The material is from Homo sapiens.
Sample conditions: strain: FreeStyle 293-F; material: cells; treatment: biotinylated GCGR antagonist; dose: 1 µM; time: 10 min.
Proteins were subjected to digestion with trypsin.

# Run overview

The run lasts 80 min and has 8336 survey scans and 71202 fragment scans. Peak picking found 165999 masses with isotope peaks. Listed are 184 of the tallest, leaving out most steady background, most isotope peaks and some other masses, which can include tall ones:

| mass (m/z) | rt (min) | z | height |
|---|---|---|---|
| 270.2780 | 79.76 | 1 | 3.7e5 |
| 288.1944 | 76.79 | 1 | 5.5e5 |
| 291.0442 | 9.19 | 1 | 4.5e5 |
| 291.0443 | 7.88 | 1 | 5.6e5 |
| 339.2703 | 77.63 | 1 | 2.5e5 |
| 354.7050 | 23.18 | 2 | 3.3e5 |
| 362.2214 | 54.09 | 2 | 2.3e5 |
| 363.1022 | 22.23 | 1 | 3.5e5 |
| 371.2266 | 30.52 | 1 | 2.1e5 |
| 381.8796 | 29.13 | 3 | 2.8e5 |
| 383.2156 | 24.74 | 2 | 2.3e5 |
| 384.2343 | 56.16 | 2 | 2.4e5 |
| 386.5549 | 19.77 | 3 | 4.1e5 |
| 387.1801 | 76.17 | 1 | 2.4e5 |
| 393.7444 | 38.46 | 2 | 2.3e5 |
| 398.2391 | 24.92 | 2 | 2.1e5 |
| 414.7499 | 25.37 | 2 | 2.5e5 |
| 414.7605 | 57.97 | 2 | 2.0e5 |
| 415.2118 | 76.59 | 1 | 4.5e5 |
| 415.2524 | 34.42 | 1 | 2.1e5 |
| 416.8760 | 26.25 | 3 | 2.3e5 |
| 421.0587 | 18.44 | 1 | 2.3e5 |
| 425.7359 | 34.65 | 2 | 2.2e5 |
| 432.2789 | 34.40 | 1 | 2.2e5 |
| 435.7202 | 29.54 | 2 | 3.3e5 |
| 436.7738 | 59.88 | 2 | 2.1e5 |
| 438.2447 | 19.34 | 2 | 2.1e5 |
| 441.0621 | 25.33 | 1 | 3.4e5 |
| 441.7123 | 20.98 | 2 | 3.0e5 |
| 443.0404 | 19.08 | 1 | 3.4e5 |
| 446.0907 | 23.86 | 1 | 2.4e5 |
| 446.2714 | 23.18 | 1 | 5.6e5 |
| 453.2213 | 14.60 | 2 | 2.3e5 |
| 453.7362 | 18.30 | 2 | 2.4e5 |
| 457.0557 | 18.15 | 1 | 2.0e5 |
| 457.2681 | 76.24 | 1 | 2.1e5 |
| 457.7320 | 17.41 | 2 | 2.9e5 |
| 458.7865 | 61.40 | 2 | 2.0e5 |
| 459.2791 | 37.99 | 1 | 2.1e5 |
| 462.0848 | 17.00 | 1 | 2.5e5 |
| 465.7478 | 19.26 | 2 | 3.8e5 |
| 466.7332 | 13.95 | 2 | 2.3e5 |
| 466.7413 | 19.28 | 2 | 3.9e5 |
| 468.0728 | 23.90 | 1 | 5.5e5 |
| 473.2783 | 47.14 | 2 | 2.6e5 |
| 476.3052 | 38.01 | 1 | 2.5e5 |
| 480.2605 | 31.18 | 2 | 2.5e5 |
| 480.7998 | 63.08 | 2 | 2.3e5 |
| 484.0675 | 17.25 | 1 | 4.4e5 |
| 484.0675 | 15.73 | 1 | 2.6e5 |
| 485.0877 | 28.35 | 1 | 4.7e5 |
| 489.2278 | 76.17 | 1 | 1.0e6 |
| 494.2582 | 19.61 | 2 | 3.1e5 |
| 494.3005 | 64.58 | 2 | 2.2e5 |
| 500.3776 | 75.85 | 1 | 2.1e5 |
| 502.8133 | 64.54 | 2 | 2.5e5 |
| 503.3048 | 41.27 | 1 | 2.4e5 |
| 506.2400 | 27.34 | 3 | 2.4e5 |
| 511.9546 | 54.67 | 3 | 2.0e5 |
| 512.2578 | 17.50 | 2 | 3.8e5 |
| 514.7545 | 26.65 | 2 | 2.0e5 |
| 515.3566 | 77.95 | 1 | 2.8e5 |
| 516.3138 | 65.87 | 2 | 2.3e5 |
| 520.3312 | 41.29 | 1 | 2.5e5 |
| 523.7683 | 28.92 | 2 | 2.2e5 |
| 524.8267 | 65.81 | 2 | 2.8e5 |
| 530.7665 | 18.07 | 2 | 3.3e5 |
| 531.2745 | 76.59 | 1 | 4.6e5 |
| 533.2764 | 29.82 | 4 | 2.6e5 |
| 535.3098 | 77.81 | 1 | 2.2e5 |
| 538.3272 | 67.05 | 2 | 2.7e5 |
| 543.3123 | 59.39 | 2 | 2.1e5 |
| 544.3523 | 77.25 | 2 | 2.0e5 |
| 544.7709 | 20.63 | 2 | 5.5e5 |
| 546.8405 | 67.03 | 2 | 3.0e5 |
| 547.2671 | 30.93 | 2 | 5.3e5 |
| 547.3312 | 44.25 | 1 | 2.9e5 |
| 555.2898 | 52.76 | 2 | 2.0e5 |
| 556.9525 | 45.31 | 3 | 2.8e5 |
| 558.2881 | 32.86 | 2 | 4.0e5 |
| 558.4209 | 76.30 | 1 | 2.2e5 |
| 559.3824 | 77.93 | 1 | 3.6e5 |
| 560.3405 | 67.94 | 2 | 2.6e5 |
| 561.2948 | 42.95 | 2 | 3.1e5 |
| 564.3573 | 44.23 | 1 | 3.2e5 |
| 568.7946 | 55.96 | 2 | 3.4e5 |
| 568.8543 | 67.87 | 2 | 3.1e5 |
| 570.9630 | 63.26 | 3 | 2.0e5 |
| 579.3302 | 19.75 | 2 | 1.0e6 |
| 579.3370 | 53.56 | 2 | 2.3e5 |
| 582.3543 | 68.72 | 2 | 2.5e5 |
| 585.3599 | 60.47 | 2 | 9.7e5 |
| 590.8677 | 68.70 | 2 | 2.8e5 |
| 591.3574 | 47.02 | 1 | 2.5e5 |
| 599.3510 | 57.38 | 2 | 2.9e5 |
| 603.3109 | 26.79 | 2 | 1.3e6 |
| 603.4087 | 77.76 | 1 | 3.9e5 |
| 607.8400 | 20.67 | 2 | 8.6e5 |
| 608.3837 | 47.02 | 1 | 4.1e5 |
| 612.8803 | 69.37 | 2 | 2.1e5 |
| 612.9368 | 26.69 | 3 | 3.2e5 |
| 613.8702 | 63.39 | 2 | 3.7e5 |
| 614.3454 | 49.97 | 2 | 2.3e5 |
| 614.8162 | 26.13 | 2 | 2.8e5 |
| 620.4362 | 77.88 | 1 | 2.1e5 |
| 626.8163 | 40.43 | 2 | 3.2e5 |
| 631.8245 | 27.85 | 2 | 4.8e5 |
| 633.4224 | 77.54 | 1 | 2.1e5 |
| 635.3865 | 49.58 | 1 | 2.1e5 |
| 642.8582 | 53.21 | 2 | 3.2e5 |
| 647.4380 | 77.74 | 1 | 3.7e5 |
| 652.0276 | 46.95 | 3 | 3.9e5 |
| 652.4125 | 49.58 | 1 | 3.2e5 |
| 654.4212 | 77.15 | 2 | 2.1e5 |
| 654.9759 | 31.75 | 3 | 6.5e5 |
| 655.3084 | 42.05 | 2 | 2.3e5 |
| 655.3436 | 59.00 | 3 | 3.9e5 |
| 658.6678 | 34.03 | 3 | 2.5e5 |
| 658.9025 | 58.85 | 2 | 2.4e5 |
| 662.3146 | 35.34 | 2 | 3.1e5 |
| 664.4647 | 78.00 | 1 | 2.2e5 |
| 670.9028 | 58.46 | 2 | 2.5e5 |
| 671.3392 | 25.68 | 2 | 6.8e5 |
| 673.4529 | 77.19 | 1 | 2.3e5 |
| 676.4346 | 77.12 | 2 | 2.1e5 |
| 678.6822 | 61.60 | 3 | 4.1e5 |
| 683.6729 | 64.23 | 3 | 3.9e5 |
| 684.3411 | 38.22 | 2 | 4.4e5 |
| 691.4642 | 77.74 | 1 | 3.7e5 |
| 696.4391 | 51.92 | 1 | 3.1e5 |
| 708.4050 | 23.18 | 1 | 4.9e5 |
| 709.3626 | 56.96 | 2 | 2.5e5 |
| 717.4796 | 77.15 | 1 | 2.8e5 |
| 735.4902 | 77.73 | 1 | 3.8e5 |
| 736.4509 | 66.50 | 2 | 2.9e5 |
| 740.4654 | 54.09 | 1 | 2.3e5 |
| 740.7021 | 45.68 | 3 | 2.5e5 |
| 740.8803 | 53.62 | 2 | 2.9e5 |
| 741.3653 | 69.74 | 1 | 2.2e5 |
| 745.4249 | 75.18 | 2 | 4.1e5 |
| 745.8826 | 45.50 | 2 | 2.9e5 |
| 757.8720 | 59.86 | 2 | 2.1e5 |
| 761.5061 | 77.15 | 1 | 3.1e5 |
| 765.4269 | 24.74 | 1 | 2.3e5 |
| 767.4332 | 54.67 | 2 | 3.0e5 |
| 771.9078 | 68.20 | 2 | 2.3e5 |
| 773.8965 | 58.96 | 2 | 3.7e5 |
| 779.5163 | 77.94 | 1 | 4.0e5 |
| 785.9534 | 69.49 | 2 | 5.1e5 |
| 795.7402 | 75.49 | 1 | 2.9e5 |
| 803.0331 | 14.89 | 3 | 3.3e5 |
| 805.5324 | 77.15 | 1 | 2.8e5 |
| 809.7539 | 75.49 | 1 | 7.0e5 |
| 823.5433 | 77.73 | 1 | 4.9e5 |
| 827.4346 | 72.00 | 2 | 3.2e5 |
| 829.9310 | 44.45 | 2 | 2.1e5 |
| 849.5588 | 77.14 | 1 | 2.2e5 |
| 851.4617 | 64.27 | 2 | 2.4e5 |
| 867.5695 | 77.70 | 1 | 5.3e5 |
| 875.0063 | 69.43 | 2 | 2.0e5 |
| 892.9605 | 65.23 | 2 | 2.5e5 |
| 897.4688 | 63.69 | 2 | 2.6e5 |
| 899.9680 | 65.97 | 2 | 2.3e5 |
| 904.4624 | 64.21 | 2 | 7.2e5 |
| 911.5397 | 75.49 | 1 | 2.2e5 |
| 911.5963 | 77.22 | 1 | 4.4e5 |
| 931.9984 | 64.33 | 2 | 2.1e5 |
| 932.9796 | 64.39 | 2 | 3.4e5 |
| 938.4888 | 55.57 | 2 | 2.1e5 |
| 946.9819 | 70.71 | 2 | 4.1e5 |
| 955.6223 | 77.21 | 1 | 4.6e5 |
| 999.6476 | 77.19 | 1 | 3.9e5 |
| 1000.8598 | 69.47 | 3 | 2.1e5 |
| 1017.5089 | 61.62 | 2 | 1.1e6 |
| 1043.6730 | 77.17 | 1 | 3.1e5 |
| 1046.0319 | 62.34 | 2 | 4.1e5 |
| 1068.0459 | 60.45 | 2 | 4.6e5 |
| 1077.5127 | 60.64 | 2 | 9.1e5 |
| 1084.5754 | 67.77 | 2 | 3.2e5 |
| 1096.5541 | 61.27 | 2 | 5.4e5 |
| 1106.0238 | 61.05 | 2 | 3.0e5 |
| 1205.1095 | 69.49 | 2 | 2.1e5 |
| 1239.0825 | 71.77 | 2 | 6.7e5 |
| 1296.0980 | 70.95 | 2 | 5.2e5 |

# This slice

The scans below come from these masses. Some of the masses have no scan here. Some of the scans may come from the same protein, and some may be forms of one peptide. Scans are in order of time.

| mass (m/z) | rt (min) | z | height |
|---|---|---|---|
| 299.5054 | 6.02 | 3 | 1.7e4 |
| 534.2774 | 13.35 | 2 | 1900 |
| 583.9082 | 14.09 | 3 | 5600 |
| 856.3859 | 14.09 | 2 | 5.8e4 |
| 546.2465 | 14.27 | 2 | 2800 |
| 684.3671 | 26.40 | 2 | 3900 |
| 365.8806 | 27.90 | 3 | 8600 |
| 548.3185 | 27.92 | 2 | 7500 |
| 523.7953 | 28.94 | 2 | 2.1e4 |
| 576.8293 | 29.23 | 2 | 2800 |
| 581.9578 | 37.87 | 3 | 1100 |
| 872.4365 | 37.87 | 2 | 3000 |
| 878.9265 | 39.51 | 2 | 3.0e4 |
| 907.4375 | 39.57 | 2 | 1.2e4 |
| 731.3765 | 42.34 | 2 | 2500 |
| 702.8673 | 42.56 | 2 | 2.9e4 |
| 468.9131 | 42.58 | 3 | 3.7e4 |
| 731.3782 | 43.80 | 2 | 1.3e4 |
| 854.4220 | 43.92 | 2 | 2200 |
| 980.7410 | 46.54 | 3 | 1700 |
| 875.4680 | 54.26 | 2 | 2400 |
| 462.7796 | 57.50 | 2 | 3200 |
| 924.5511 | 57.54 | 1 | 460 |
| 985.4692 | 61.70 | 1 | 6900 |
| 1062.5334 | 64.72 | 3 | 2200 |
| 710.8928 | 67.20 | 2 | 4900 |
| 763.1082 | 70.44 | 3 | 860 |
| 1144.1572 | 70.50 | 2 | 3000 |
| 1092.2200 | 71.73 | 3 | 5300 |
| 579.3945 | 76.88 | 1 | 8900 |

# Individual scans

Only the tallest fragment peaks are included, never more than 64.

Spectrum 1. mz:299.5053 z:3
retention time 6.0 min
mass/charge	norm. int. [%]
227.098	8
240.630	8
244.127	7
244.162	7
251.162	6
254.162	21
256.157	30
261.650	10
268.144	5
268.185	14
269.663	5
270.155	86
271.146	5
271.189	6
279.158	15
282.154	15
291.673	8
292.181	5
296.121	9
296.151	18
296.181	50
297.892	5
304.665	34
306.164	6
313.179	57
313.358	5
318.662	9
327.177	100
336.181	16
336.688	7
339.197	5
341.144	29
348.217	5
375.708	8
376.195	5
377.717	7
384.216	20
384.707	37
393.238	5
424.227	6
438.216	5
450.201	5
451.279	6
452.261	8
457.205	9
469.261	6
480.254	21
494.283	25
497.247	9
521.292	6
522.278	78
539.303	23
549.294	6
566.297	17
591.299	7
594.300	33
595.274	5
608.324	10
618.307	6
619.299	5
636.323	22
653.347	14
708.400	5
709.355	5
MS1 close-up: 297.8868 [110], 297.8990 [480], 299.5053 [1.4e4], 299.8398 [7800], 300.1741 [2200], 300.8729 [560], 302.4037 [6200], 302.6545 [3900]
Marked peaks: 244.16: y2 +PK | 244.13: y4++ +EN | 539.30: b4 | 270.16: b4++ | 653.35: b5 +N | 327.18: b5++ | 566.30: y5-H2O | 296.18: b2-NH3 | 393.24: b3-NH3 | 521.29: b4-H2O | 522.28: b4-NH3 | 636.32: b5-NH3 | 318.66: b5-NH3++ | 254.16: int(RP) | 341.14: int(PEN) | 497.25: int(RPEN)
Best hit: RRPENPK (prob. 80%); else anything else (prob. 20%)
Protein: Y-box-binding protein 1 (YBX1, P67809), if the peptide is right

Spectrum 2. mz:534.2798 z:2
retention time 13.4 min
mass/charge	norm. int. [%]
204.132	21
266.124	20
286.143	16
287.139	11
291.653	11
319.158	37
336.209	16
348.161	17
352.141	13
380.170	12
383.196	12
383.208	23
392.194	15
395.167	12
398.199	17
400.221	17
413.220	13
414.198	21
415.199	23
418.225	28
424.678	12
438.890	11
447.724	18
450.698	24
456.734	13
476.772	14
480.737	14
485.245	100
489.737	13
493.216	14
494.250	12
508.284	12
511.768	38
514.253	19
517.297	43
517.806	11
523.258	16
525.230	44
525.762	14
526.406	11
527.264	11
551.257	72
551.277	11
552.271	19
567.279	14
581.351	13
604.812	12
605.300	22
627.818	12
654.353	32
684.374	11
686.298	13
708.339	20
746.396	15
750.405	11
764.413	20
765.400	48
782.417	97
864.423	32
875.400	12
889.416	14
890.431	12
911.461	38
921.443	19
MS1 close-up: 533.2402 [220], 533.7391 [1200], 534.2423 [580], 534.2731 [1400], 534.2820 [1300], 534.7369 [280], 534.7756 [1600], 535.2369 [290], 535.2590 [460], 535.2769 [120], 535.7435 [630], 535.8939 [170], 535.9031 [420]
Marked peaks: 204.13: y2 +GK | 319.16: y3 +D | 418.23: y4 +V | 517.30: y5 +V | 654.35: y6 +H | 782.42: y7 +Q | 911.46: y8 +E | 286.14: b2 +(+57.02)-VE | 414.20: b3 +Q | 551.26: b4 +H | 864.42: b7 +VVD | 921.44: b8 +G | 400.22: y4-H2O | 764.41: y7-H2O | 765.40: y7-NH3 | 383.20: y7-NH3++ | 447.72: y8-NH3++ | 523.26: a4 | 525.76: precursor-NH3++ | 266.12: int(QH) | 395.17: int(EQH)
Best hit: (+57.02)-VEQHVVDGK (prob. 90%)
Protein: RNA-splicing ligase RtcB homolog (RTCB, Q9Y3I0)

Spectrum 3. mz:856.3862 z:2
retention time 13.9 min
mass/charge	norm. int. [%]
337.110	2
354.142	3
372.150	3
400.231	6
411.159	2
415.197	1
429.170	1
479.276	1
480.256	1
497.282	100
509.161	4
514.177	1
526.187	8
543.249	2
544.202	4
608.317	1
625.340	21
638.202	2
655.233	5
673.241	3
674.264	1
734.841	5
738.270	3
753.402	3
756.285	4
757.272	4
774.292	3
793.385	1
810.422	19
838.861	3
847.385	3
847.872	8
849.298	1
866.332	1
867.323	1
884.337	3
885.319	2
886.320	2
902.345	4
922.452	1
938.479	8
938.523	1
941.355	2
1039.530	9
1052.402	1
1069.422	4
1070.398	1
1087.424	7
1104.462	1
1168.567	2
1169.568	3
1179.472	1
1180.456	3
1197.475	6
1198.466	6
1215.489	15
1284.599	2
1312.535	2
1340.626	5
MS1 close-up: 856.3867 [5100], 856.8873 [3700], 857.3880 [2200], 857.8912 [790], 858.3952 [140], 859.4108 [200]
Marked peaks: 400.23: y3 +PQR | 497.28: y4 +P | 625.34: y5 +Q | 753.40: y6 +Q | 810.42: y7 +G | 938.48: y8 +Q | 1039.53: y9 +T | 1168.57: y10 +E | 1340.63: y12 +GD | 734.84: y13++ +Q | 372.15: b3 +ENQ | 429.17: b4 +G | 544.20: b5 +D | 673.24: b6 +E | 774.29: b7 +T | 902.35: b8 +Q | 1087.42: b10 +GQ | 1215.49: b11 +Q | 1312.54: b12 +P | 480.26: y4-NH3 | 608.32: y5-NH3 | 793.39: y7-NH3 | 354.14: b3-H2O | 411.16: b4-H2O | 526.19: b5-H2O | 655.23: b6-H2O | 756.29: b7-H2O | 757.27: b7-NH3 | 884.34: b8-H2O | 885.32: b8-NH3 | 941.36: b9-H2O | 1069.42: b10-H2O | 1070.40: b10-NH3 | 1197.48: b11-H2O | 1198.47: b11-NH3 | 847.39: precursor-H2O++ | 847.87: precursor-NH3++ | 886.32: b8-NH3 M+1 | 1169.57: y10 M+1
Best hit: ENQGDETQGQQPPQR (prob. 99%)
Protein: Y-box-binding protein 1 (YBX1, P67809)

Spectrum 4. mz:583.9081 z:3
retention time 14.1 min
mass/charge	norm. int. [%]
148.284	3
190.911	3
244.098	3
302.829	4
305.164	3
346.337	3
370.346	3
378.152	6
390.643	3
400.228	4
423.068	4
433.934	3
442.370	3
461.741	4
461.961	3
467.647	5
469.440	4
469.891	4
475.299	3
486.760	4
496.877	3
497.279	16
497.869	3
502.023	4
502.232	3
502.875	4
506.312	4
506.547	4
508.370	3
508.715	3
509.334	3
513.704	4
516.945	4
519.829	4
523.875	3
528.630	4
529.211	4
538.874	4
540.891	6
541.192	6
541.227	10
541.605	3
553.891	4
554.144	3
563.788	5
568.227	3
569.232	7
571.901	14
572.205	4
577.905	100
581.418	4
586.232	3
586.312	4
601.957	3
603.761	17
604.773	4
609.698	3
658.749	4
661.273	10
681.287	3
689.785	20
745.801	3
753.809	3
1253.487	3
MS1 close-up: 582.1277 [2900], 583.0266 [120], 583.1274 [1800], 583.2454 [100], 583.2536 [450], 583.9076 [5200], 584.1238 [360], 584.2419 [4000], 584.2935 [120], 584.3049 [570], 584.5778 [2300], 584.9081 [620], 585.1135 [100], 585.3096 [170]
Marked peaks: 400.23: y3 +PQR | 497.28: y4 +P | 603.76: y10++ | 661.27: y11++ +D | 689.79: y12++ +G | 753.81: y13++ +Q | 502.88: y13+++ | 540.89: y14+++ +N | 577.91: precursor-H2O+++ | 541.23: y14+++ M+1
Best hit: ENQGDETQGQQPPQR and a calcium ion in place of two protons (+37.947 Da), position not fixed by the fragments (prob. 30%); else anything else (prob. 70%)
Protein: Y-box-binding protein 1 (YBX1, P67809), if the peptide is right

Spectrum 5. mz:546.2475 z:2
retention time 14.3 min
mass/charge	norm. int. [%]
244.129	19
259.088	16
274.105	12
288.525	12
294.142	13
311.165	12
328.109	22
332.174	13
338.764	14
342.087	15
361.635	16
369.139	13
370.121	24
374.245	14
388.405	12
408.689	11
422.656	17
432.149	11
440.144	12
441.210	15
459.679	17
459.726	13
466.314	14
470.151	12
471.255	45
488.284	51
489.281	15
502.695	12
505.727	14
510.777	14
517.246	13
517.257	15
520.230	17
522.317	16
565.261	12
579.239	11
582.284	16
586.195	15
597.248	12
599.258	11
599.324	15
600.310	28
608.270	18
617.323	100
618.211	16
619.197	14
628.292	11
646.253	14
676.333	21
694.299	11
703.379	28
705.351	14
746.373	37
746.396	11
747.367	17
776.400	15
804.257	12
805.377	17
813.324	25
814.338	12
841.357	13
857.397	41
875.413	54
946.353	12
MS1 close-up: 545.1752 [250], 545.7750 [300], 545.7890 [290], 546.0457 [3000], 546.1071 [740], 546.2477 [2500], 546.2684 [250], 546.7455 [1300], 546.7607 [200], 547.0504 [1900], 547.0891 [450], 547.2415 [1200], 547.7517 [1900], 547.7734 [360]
Marked peaks: 374.25: y3 +LNK | 488.28: y4 +N | 617.32: y5 +E | 746.37: y6 +E | 875.41: y7 +E | 244.13: y2-NH3 | 471.26: y4-NH3 | 599.32: y5-H2O | 600.31: y5-NH3 | 857.40: y7-H2O | 328.11: b3-H2O | 586.20: b5-H2O | 813.32: b7-H2O
Best hit: ESEEENLNK (prob. 99%)
Protein: Double-stranded RNA-binding protein Staufen homolog 1 (STAU1, O95793)

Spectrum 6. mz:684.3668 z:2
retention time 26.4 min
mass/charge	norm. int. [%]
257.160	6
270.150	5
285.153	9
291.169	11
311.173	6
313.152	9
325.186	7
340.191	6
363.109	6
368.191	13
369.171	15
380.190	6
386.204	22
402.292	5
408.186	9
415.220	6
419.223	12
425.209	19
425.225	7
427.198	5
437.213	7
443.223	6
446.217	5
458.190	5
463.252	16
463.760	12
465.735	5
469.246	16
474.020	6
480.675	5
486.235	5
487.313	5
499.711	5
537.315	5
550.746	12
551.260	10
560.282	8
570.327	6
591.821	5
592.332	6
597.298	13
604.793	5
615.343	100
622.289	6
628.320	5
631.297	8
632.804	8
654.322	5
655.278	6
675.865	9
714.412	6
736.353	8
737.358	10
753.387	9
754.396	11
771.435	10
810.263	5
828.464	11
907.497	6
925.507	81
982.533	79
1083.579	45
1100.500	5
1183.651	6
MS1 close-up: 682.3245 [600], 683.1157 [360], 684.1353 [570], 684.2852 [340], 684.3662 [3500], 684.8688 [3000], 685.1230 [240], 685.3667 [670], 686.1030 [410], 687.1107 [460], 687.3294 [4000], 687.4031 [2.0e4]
Marked peaks: 291.17: y3 +GSK | 419.22: y4 +Q | 615.34: y6 +PV | 714.41: y7 +V | 771.44: y8 +G | 828.46: y9 +G | 925.51: y10 +P | 463.25: y10++ | 982.53: y11 +G | 1083.58: y12 +T | 591.82: y13++ +V | 285.15: b3 +ANV | 386.20: b4 +T | 443.22: b5 +G | 597.30: b7 +PG | 654.32: b8 +G | 753.39: b9 +V | 754.40: y8-NH3 | 907.50: y10-H2O | 368.19: b4-H2O | 369.17: b4-NH3 | 425.21: b5-H2O | 736.35: b9-NH3 | 257.16: a3 | 675.87: precursor-NH3++ | 311.17: int(PGGV) | 313.15: int(TGPG) | 325.19: int(PVQ)
Best hit: ANVTGPGGVPVQGSK (prob. 99%)
Protein: Y-box-binding protein 1 (YBX1, P67809)

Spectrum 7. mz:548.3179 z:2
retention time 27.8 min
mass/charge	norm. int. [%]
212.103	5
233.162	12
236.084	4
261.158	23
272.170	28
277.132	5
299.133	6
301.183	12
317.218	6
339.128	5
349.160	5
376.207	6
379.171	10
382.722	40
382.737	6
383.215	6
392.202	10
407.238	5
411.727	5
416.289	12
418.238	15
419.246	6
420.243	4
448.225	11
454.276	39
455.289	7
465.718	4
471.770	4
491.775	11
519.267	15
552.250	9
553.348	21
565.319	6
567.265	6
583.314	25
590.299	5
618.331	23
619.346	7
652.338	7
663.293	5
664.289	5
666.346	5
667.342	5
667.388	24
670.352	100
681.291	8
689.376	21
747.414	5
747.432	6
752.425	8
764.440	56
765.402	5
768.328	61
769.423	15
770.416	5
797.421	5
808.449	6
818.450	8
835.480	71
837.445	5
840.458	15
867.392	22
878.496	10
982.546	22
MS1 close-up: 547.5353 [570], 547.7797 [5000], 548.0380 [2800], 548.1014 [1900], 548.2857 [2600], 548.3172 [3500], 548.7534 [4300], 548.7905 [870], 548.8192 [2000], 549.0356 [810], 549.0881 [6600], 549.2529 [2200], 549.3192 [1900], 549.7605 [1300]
Marked peaks: 317.22: y3 +VAK | 416.29: y4 +V | 553.35: y5 +H | 667.39: y6 +N | 764.44: y7 +P | 382.72: y7++ | 835.48: y8 +A | 418.24: y8++ | 982.55: y9 +F | 491.78: y9++ | 261.16: b2 +IF | 878.50: b8 | 747.41: y7-NH3 | 818.45: y8-NH3 | 233.16: a2 | 349.16: int(PNH) | 407.24: int(HVVA) | 618.33: int(PNHVVA)
Best hit: IFAPNHVVAK (prob. 99%)
Protein: Large ribosomal subunit protein eL20 (RPL18A, Q02543)

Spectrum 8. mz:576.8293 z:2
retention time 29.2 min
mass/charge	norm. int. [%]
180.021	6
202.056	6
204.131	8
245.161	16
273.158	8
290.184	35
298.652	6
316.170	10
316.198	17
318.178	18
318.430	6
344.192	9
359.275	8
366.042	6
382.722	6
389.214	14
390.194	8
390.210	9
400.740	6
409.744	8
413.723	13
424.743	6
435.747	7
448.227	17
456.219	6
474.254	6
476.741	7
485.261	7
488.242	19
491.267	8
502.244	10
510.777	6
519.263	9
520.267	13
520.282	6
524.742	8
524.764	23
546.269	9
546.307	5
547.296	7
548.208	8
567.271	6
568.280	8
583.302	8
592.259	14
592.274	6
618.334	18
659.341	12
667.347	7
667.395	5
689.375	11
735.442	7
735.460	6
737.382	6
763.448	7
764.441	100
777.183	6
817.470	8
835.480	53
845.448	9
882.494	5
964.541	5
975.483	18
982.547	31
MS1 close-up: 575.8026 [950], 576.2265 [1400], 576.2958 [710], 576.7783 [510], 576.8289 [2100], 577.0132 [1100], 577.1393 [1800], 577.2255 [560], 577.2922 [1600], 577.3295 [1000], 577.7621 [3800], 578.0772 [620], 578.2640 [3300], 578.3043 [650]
Against scan 7, the neutral mass is about 57.02 Da heavier. The peaks in common include scan 7's y6, y7, y7++, y8 and y9. Shifted by that mass: that scan's b2 to 318.18.
Marked peaks: 667.40: y6 | 764.44: y7 +P | 382.72: y7++ | 835.48: y8 +A | 982.55: y9 +F | 318.18: b2 +(+57.02)-IF | 389.21: b3 +A | 737.38: b6 +PNH | 290.18: a2 | 448.23: int(PNHV) | 547.30: int(PNHVV) | 618.33: int(PNHVVA)
Best hit: (+57.02)-IFAPNHVVAK (prob. 60%); else anything else (prob. 40%)
Protein: Large ribosomal subunit protein eL20 (RPL18A, Q02543), if the peptide is right

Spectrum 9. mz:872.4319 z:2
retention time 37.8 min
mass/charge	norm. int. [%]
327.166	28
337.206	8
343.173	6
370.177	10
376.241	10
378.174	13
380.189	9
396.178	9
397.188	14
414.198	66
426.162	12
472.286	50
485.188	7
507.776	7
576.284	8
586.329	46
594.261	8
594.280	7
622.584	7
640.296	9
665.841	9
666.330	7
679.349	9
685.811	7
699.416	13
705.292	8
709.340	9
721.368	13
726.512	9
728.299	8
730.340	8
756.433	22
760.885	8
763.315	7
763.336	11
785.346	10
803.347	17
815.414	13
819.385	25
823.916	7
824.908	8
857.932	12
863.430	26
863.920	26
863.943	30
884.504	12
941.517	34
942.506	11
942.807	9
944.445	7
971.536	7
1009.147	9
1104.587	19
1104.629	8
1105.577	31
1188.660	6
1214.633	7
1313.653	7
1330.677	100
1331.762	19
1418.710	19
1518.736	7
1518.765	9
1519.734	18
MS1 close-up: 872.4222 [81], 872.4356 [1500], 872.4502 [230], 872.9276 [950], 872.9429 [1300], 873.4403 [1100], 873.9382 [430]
Marked peaks: 472.29: y4 | 586.33: y5 +N | 699.42: y6 +I | 756.43: y7 +G | 884.50: y8 +Q | 941.52: y9 +G | 1104.59: y10 +Y | 1330.68: y12 +PE | 665.84: y12++ | 1518.77: y14 +TS | 823.92: y15++ +Q | 327.17: b3 +PQT | 414.20: b4 +S | 640.30: b6 +PE | 803.35: b7 +Y | 1313.65: y12-NH3 | 785.35: b7-H2O | 863.43: precursor-H2O++ | 863.92: precursor-NH3++
Best hit: PQTSPEYGQGINPISR (prob. 99%)
Protein: Double-stranded RNA-binding protein Staufen homolog 1 (STAU1, O95793)

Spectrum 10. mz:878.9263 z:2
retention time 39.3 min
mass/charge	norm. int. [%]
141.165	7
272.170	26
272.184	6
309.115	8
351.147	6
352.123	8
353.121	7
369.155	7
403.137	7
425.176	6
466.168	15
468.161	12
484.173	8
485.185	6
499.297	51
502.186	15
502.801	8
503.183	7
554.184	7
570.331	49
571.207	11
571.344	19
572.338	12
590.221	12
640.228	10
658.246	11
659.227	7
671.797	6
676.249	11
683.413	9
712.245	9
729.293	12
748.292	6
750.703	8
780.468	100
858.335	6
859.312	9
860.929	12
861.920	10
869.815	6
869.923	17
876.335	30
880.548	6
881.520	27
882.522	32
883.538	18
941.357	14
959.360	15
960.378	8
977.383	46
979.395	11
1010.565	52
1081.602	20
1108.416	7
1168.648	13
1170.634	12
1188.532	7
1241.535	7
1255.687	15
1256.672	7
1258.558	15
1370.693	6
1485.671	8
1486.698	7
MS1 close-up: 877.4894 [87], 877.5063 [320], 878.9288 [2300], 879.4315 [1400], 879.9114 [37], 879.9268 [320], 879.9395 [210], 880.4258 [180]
Marked peaks: 272.17: y2 +PR | 499.30: y5 +GGL | 570.33: y6 +A | 683.41: y7 +L | 780.47: y8 +P | 881.52: y9 +T | 1010.57: y10 +E | 1081.60: y11 +A | 1168.65: y12 +S | 1255.69: y13 +S | 1370.69: y14 +D | 502.19: b6 | 676.25: b8 +SS | 876.34: b10 +AE | 977.38: b11 +T | 1258.56: b14 +PLA | 1485.67: b17 +GGL | 369.16: b5-H2O | 484.17: b6-H2O | 571.21: b7-H2O | 658.25: b8-H2O | 659.23: b8-NH3 | 729.29: b9-H2O | 858.34: b10-H2O | 859.31: b10-NH3 | 959.36: b11-H2O | 1241.54: b14-NH3 | 869.92: precursor-H2O++
Best hit: GGGSQDSSAETPLAGGLPR (prob. 99%)
Protein: Glucagon receptor (GCGR, P47871)

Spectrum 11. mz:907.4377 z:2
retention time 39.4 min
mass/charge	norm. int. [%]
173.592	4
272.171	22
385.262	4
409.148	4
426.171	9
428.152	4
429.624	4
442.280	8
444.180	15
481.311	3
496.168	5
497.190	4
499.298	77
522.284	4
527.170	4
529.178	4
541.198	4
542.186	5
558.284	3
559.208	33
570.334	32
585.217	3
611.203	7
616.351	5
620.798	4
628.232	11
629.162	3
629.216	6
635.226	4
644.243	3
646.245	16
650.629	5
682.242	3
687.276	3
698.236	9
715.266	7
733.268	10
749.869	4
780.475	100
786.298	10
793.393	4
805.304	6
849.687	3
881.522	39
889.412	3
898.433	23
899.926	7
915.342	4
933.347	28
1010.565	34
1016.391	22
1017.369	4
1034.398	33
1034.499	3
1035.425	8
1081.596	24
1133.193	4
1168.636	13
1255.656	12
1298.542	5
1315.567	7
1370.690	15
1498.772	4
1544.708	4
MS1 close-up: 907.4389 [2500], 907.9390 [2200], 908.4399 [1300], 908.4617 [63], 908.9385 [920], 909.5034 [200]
Marked peaks: 272.17: y2 +PR | 385.26: y3 +L | 442.28: y4 +G | 499.30: y5 +G | 570.33: y6 +A | 780.48: y8 +PL | 881.52: y9 +T | 1010.57: y10 +E | 1081.60: y11 +A | 1168.64: y12 +S | 1255.66: y13 +S | 1370.69: y14 +D | 1498.77: y15 +Q | 749.87: y15++ | 793.39: y16++ +S | 444.18: b5 | 559.21: b6 +D | 646.25: b7 +S | 733.27: b8 +S | 933.35: b10 +AE | 1034.40: b11 +T | 1315.57: b14 +PLA | 426.17: b5-H2O | 541.20: b6-H2O | 542.19: b6-NH3 | 628.23: b7-H2O | 629.22: b7-NH3 | 715.27: b8-H2O | 786.30: b9-H2O | 915.34: b10-H2O | 1016.39: b11-H2O | 1017.37: b11-NH3 | 1298.54: b14-NH3 | 898.43: precursor-H2O++
Best hit: (+57.02)-GGGSQDSSAETPLAGGLPR (prob. 30%); else anything else (prob. 70%)
Protein: Glucagon receptor (GCGR, P47871), if the peptide is right

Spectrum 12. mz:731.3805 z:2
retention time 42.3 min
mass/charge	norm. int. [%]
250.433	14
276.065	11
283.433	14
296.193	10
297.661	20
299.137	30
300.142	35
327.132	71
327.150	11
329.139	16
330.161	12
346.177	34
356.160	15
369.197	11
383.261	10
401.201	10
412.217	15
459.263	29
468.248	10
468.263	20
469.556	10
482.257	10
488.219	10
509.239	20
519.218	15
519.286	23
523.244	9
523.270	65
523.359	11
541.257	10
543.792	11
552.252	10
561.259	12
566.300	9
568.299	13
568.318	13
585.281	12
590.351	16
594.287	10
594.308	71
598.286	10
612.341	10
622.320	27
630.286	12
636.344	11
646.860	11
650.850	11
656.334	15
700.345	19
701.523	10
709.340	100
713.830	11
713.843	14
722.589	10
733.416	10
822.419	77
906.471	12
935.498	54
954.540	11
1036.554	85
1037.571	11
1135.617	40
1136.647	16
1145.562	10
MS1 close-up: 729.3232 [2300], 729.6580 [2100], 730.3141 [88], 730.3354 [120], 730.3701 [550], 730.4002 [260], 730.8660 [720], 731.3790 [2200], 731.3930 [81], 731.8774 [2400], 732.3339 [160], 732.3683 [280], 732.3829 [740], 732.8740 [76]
Marked peaks: 369.20: y2 +H(+57.02)R | 523.27: y4 +PG | 594.31: y5 +A | 709.34: y6 +D | 822.42: y7 +I | 935.50: y8 +I | 1135.62: y10 +VT | 568.32: y10++ | 327.13: b2 +YY | 509.24: b4-H2O | 622.32: b5-H2O | 299.14: a2
Best hit: YYVTIIDAPGH(+57.02)R (prob. 70%); else anything else (prob. 30%)
Protein: Elongation factor 1-alpha 1 (EEF1A1, P68104) (or a close relative), if the peptide is right

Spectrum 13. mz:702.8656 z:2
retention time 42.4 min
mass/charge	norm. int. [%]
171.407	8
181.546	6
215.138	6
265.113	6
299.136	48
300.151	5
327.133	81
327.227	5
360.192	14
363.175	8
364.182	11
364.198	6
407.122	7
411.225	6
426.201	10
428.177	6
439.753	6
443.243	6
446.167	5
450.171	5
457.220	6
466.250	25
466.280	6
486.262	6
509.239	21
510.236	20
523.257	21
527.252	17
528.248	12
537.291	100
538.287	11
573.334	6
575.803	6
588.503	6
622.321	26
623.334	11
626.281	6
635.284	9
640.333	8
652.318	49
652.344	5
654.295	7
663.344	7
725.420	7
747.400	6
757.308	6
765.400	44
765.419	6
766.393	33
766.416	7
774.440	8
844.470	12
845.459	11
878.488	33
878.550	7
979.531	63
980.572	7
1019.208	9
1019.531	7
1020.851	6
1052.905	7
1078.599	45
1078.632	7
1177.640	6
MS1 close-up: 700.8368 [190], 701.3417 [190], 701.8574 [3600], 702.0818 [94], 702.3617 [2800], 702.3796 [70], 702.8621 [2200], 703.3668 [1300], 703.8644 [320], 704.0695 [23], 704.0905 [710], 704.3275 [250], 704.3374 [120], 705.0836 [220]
Marked peaks: 466.25: y4 | 537.29: y5 +A | 652.32: y6 +D | 765.40: y7 +I | 878.49: y8 +I | 439.75: y8++ | 979.53: y9 +T | 1078.60: y10 +V | 327.13: b2 +YY | 426.20: b3 +V | 527.25: b4 +T | 640.33: b5 +I | 635.28: y6-NH3 | 747.40: y7-H2O | 509.24: b4-H2O | 622.32: b5-H2O | 299.14: a2 | 215.14: int(TI) | 363.18: int(APGH)
Best hit: YYVTIIDAPGHR (prob. 99%)
Protein: Elongation factor 1-alpha 1 (EEF1A1, P68104) (or a close relative)

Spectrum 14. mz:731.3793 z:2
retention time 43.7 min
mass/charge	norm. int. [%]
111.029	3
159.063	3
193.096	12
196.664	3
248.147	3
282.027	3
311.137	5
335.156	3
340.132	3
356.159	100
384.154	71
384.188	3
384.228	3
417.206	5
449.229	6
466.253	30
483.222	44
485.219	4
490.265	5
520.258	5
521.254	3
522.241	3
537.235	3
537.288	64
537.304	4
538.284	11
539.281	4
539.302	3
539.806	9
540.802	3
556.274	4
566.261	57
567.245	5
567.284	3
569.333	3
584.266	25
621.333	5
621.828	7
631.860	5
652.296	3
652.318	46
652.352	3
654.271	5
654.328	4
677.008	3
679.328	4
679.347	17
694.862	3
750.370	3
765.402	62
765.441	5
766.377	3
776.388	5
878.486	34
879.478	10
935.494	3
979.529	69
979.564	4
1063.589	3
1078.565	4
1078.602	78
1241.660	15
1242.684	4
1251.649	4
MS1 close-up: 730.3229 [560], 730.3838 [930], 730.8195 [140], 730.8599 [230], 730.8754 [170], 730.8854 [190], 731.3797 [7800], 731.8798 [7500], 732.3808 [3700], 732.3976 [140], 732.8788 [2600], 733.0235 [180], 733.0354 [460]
Against scan 13, this peptide measures about 57.03 Da heavier. Shared peaks include that scan's y4, y5, y6, y7, y8, y9 and y10. Shifted by that mass: scan 13's b2 to 384.15, b3 to 483.22, b4 to 584.27.
Marked peaks: 466.25: y4 | 537.29: y5 +A | 652.32: y6 +D | 765.40: y7 +I | 878.49: y8 +I | 979.53: y9 +T | 490.27: y9++ | 1078.60: y10 +V | 539.81: y10++ | 1241.66: y11 +Y | 621.33: y11++ | 384.15: b2 +(+57.02)-YY | 483.22: b3 +V | 584.27: b4 +T | 449.23: y4-NH3 | 520.26: y5-NH3 | 566.26: b4-H2O | 679.35: b5-H2O | 193.10: a1 | 356.16: a2 | 556.27: a4
Best hit: (+57.02)-YYVTIIDAPGHR (prob. 90%)
Protein: Elongation factor 1-alpha 1 (EEF1A1, P68104) (or a close relative)

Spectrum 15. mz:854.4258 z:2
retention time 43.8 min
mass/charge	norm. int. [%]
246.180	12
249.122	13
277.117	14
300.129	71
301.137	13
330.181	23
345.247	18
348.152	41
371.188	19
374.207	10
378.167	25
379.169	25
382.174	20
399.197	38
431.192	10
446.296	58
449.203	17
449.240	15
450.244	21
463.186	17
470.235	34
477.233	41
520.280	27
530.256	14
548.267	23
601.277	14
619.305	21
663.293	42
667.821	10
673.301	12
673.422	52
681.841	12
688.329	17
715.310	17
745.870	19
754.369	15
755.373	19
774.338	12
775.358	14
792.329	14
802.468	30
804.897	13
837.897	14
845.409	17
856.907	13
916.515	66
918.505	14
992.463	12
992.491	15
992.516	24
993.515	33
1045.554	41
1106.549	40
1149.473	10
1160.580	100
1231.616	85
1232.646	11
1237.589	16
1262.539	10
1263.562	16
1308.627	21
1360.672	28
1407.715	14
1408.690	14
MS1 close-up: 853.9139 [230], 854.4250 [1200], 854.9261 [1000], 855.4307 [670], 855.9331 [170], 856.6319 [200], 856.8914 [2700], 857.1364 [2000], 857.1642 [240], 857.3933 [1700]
Marked peaks: 246.18: y2 +VK | 345.25: y3 +V | 446.30: y4 +T | 673.42: y6 +NI | 802.47: y7 +E | 916.52: y8 +N | 1045.55: y9 +E | 1160.58: y10 +D | 1231.62: y11 +A | 1360.67: y12 +E | 754.37: y13++ +F | 804.90: y14++ +T | 477.23: b4 | 548.27: b5 +A | 663.29: b6 +D | 792.33: b7 +E | 1149.47: b10 +NEN | 1262.54: b11 +I | 450.24: y8-NH3++ | 330.18: b3-H2O | 530.26: b5-H2O | 774.34: b7-H2O | 449.24: a4 | 845.41: precursor-H2O++ | 249.12: int(TF) | 277.12: int(FE) | 348.15: int(FEA) | 378.17: int(TFE) | 449.20: int(TFEA)
Best hit: VTFEADENENITVVK (prob. 99%)
Protein: MICOS complex subunit MIC19 (CHCHD3, Q9NX63)

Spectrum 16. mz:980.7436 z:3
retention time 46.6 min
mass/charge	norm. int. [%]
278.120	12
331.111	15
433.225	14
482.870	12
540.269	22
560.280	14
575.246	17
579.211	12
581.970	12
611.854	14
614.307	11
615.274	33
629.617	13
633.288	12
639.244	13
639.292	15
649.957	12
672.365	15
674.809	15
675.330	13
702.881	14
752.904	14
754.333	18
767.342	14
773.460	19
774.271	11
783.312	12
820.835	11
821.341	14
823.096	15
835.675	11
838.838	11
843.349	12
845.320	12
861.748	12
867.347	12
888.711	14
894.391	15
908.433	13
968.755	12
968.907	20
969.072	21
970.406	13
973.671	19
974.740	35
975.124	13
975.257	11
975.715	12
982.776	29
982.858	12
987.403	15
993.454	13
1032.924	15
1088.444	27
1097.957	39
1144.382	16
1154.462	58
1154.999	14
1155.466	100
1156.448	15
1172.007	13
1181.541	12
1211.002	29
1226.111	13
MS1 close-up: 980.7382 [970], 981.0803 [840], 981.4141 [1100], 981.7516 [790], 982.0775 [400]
Marked peaks: 540.27: y4 | 575.25: y9++ | 639.29: y11++ +GA | 674.81: y12++ +A | 1032.92: y18++ | 1154.46: y20++ +DQ | 1211.00: y21++ +L | 633.29: b5 | 1088.44: y19-NH3++ | 615.27: b5-H2O | 987.40: b8-H2O | 974.74: precursor-H2O+++
Best hit: EFDQLDQENDDGWAGAHEEVDYTEK (prob. 90%)
Protein: Protein PRRC2A (PRRC2A, P48634)

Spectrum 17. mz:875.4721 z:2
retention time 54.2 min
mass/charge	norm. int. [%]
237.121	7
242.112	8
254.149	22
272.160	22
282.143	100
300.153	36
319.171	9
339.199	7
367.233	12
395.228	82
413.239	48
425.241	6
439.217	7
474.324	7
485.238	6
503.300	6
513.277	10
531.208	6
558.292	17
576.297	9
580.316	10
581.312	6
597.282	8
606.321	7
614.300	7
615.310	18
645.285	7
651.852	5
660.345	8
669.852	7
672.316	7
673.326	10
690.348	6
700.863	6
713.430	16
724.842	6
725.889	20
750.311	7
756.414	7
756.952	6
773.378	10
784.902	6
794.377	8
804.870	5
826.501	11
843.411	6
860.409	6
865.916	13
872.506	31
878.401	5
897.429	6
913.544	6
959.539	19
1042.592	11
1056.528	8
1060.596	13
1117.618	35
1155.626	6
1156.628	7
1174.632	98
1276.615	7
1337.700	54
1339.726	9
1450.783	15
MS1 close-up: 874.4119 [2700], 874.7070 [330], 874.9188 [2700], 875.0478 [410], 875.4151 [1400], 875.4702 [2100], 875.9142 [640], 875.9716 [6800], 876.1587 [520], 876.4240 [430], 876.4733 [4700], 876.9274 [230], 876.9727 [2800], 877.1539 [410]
Marked peaks: 474.32: y4 | 872.51: y8 | 959.54: y9 +S | 1060.60: y10 +T | 1117.62: y11 +G | 1174.63: y12 +G | 1337.70: y13 +Y | 1450.78: y14 +L | 725.89: y14++ | 300.15: b2 +(+57.02)-EL | 413.24: b3 +L | 576.30: b4 +Y | 690.35: b6 +GG | 1276.62: b12 | 1042.59: y10-H2O | 1156.63: y12-H2O | 660.35: y13-H2O++ | 282.14: b2-H2O | 395.23: b3-H2O | 558.29: b4-H2O | 615.31: b5-H2O | 773.38: b7-H2O | 860.41: b8-H2O | 272.16: a2
Best hit: (+57.02)-ELLYGGTSPTAETILK (prob. 45%); else E(+57.02)LLYGGTSPTAETILK (prob. 15%); else anything else (prob. 40%)
Protein: Double-stranded RNA-binding protein Staufen homolog 1 (STAU1, O95793), if the peptide is right

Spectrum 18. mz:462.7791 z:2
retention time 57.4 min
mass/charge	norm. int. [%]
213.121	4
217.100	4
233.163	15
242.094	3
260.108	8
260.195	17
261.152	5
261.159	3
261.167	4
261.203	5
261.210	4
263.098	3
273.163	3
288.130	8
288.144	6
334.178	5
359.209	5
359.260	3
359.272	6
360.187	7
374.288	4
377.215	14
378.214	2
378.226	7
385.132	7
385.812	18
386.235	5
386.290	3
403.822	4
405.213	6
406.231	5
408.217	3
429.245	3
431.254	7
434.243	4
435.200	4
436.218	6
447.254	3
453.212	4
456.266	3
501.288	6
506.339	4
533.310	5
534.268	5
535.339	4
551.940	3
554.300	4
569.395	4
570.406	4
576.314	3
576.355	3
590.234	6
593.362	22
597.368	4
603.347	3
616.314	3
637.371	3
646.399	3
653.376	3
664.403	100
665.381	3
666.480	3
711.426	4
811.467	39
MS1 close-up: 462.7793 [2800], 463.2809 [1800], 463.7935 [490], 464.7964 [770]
Marked peaks: 260.20: y2 +LK | 359.26: y3 +V | 506.34: y4 +F | 593.36: y5 +S | 664.40: y6 +A | 811.47: y7 +F | 261.16: b2 +LF | 646.40: y6-H2O | 233.16: a2 | 405.21: int(ASFV) | 453.21: int(FASF)
Best hit: LFASFVLK (prob. 99%)
Protein: Glucagon receptor (GCGR, P47871)

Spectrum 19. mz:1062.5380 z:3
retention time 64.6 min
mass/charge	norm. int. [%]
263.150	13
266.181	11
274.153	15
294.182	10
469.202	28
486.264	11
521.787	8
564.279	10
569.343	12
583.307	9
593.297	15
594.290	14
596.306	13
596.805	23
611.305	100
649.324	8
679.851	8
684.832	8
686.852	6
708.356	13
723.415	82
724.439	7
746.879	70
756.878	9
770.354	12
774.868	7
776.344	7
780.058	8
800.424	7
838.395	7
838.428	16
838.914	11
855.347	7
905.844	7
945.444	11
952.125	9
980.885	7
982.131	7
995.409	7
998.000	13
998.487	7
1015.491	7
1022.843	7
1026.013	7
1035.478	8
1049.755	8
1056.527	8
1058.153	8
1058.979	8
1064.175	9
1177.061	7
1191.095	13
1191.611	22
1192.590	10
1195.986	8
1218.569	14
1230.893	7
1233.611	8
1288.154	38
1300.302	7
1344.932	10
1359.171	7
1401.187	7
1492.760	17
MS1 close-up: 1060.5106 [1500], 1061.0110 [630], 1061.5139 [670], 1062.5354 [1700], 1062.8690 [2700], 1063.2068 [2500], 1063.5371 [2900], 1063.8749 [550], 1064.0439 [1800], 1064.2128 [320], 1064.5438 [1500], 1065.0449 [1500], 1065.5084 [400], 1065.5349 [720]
Marked peaks: 569.34: y5 | 723.42: y7 +PG | 1191.61: y12 | 596.31: y12++ | 1492.76: y15 +PGF | 746.88: y15++ | 1191.10: y23++ | 1288.15: y25++ +PP | 611.31: b6 | 708.36: b7 +P | 593.30: b6-H2O | 583.31: a6 | 1056.53: precursor-H2O+++ | 294.18: int(PPV) | 469.20: int(PENGA)
Best hit: SETPPVPPPPPYLASYPGFPENGAPGPPISR (prob. 60%); else anything else (prob. 40%)
Protein: Protein PRRC2A (PRRC2A, P48634), if the peptide is right

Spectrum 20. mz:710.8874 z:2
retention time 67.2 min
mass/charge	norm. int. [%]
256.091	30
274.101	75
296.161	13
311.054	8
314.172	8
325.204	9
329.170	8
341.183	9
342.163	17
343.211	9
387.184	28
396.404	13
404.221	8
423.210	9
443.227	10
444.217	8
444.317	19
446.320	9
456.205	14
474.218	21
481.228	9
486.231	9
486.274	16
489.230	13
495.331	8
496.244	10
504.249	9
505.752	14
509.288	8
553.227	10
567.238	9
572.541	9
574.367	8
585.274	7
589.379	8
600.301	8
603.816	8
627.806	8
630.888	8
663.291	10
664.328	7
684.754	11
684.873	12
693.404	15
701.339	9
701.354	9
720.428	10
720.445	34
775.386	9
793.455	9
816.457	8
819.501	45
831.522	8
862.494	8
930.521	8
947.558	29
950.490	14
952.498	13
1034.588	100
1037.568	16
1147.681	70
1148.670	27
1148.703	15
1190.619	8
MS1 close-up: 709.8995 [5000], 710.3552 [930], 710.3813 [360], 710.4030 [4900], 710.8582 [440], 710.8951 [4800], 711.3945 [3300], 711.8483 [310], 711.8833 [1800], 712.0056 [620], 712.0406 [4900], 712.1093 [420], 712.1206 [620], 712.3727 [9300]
Marked peaks: 444.32: y4 | 720.43: y6 +FE | 819.50: y7 +V | 947.56: y8 +Q | 1034.59: y9 +S | 1147.68: y10 +I | 274.10: b2 +(+57.02)-SE | 387.18: b3 +I | 474.22: b4 +S | 701.34: b6 +QV | 930.52: y8-NH3 | 509.29: y9-NH3++ | 256.09: b2-H2O | 456.21: b4-H2O | 296.16: int(EIA-H2O) | 314.17: int(EIA)
Best hit: (+57.02)-SEISQVFEIALK (prob. 70%); else anything else (prob. 30%)
Protein: Double-stranded RNA-binding protein Staufen homolog 1 (STAU1, O95793), if the peptide is right

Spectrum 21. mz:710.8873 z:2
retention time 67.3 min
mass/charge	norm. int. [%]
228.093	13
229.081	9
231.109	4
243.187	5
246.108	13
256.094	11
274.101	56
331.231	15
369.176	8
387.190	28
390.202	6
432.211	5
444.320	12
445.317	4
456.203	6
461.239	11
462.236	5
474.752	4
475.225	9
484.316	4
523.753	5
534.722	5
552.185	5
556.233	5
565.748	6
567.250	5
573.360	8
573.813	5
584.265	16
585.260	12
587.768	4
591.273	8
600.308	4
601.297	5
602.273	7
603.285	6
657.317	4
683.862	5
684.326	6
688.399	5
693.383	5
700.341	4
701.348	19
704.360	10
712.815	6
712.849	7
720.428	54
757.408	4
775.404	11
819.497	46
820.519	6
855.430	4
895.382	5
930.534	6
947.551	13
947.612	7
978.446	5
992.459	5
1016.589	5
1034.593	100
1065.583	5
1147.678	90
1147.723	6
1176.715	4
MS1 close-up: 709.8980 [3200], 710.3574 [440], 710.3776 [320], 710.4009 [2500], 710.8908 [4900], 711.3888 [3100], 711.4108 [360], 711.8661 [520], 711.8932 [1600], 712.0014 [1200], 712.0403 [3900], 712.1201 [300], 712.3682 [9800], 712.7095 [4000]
Marked peaks: 331.23: y3 +ALK | 444.32: y4 +I | 573.36: y5 +E | 720.43: y6 +F | 819.50: y7 +V | 947.55: y8 +Q | 1034.59: y9 +S | 1147.68: y10 +I | 274.10: b2 +(+57.02)-SE | 387.19: b3 +I | 602.27: b5 +SQ | 701.35: b6 +V | 930.53: y8-NH3 | 1016.59: y9-H2O | 256.09: b2-H2O | 369.18: b3-H2O | 456.20: b4-H2O | 584.27: b5-H2O | 585.26: b5-NH3 | 684.33: b6-NH3 | 246.11: a2 | 390.20: int(FEI) | 461.24: int(FEIA) | 462.24: int(SQVF)
Best hit: (+57.02)-SEISQVFEIALK (prob. 55%); else SE(+57.02)ISQVFEIALK (prob. 15%); else anything else (prob. 30%)
Protein: Double-stranded RNA-binding protein Staufen homolog 1 (STAU1, O95793), if the peptide is right

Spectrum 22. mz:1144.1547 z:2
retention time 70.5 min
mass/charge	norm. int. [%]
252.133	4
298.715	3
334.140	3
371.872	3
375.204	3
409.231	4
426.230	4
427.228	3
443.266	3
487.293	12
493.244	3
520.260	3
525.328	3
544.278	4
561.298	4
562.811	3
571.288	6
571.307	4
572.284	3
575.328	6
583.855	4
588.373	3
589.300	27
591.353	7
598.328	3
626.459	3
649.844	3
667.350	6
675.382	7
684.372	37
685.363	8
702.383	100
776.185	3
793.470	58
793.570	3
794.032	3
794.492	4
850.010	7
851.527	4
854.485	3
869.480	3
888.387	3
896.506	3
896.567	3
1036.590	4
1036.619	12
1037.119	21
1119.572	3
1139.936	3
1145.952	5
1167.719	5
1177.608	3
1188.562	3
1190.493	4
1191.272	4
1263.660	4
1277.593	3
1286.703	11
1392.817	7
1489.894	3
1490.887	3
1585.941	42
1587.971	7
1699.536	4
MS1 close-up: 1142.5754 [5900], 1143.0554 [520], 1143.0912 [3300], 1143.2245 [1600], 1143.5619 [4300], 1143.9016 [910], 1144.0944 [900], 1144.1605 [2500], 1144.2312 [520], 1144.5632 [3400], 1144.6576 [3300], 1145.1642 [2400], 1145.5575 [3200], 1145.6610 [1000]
Marked peaks: 588.37: y6 | 583.86: y12++ | 1585.94: y17 | 793.47: y17++ | 850.01: y18++ +L | 1036.62: y21++ +PLY | 426.23: b4 | 589.30: b5 +Y | 702.38: b6 +L | 571.29: b5-H2O | 684.37: b6-H2O | 685.36: b6-NH3 | 252.13: int(PPG) | 487.29: int(PLYL) | 1037.12: y21++ M+1
Best hit: SQPLYLPPGPAPPSALLSGLALK (prob. 90%)
Protein: Protein PRRC2A (PRRC2A, P48634)

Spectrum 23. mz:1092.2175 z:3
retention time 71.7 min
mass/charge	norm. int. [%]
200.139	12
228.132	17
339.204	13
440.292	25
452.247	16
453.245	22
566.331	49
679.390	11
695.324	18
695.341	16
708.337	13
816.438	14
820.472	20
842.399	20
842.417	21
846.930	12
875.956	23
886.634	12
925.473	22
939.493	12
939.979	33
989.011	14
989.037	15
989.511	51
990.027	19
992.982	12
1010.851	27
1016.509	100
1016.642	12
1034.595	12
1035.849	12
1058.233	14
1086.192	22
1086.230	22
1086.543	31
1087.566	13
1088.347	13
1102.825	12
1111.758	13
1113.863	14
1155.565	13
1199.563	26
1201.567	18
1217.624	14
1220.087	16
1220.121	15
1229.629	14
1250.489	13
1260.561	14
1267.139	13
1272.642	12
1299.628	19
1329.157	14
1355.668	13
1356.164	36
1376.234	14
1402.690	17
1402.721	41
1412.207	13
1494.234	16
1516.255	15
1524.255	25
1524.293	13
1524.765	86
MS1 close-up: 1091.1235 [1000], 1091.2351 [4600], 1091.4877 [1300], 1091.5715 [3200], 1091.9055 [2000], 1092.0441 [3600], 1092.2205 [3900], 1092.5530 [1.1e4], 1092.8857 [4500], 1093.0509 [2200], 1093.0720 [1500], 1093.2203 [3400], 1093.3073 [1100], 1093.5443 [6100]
Marked peaks: 452.25: y4 | 695.34: y6 +NE | 842.40: y7 +F | 1199.56: y10 +DEI | 1155.57: y20++ | 1524.26: y28++ | 1016.51: y28+++ | 228.13: b2 +(+57.02)-GL | 453.25: b4 +PQ | 566.33: b5 +L | 939.49: b18++ | 989.01: b19++ +V | 1412.21: b26++ | 992.98: y17-NH3++ | 1267.14: y23-H2O++ | 1402.69: y26-H2O++ | 820.47: b8-NH3 | 1087.57: b21-NH3++ | 200.14: a2 | 1086.23: precursor-H2O+++ | 1086.54: precursor-NH3+++ | 339.20: int(LPQ) | 1524.77: y28++ M+1
Best hit: (+57.02)-GLPQLGTLGAGNHYAEIQVVDEIFNEYAAK (prob. 40%); else anything else (prob. 60%)
Protein: RNA-splicing ligase RtcB homolog (RTCB, Q9Y3I0), if the peptide is right

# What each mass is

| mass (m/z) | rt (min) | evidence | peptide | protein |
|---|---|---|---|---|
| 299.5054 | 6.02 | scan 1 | RRPENPK (uncertain) | YBX1, if the peptide is right |
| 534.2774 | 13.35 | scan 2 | (+57.02)-VEQHVVDGK | RTCB |
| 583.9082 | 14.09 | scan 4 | ENQGDETQGQQPPQR, carrying a calcium ion in place of two protons (+37.947 Da) at an undetermined site (only a guess) | YBX1, if the peptide is right |
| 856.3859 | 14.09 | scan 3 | ENQGDETQGQQPPQR | YBX1 |
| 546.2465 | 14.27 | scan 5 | ESEEENLNK | STAU1 |
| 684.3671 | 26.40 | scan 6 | ANVTGPGGVPVQGSK | YBX1 |
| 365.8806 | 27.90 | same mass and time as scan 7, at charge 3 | IFAPNHVVAK | RPL18A |
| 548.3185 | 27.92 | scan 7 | IFAPNHVVAK | RPL18A |
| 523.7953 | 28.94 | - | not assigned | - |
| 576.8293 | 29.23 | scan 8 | (+57.02)-IFAPNHVVAK (uncertain) | RPL18A, if the peptide is right |
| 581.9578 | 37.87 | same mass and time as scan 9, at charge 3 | PQTSPEYGQGINPISR | STAU1 |
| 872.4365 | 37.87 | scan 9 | PQTSPEYGQGINPISR | STAU1 |
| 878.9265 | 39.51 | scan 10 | GGGSQDSSAETPLAGGLPR | GCGR |
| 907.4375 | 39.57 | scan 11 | (+57.02)-GGGSQDSSAETPLAGGLPR (only a guess) | GCGR, if the peptide is right |
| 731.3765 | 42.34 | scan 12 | YYVTIIDAPGH(+57.02)R (uncertain) | EEF1A1 (or a close relative), if the peptide is right |
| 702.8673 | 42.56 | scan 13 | YYVTIIDAPGHR | EEF1A1 (or a close relative) |
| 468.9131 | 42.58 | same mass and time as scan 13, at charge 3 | YYVTIIDAPGHR | EEF1A1 (or a close relative) |
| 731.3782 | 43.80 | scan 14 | (+57.02)-YYVTIIDAPGHR | EEF1A1 (or a close relative) |
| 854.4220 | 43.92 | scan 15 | VTFEADENENITVVK | CHCHD3 |
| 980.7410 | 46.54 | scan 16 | EFDQLDQENDDGWAGAHEEVDYTEK | PRRC2A |
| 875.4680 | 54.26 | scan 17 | (+57.02)-ELLYGGTSPTAETILK (only a guess) | STAU1, if the peptide is right |
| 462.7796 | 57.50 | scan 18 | LFASFVLK | GCGR |
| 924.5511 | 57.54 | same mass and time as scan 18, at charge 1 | LFASFVLK | GCGR |
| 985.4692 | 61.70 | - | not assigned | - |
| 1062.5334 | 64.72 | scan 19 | SETPPVPPPPPYLASYPGFPENGAPGPPISR (uncertain) | PRRC2A, if the peptide is right |
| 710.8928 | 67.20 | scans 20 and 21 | (+57.02)-SEISQVFEIALK (uncertain) | STAU1, if the peptide is right |
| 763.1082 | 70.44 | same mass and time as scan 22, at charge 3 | SQPLYLPPGPAPPSALLSGLALK | PRRC2A |
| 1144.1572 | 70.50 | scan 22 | SQPLYLPPGPAPPSALLSGLALK | PRRC2A |
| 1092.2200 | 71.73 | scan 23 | (+57.02)-GLPQLGTLGAGNHYAEIQVVDEIFNEYAAK (only a guess) | RTCB, if the peptide is right |
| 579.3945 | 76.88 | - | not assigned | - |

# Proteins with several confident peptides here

- Scans 3 and 6: 2 peptides of Y-box-binding protein 1 (YBX1, P67809). These scans cover residues 123-137 and 265-279 of its 324 residues. Scans 1 and 4 may belong here too.
- Scans 5 and 9: 2 peptides of Double-stranded RNA-binding protein Staufen homolog 1 (STAU1, O95793). These scans cover residues 175-183 and 275-290 of its 577 residues. Scans 17, 20 and 21 may belong here too.
- Scans 10 and 18: 2 peptides of Glucagon receptor (GCGR, P47871). These scans cover residues 180-187 and 453-471 of its 477 residues. Scan 11 may belong here too.
- Scans 16 and 22: 2 peptides of Protein PRRC2A (PRRC2A, P48634). These scans cover residues 314-338 and 1876-1898 of its 2157 residues. Scan 19 may belong here too.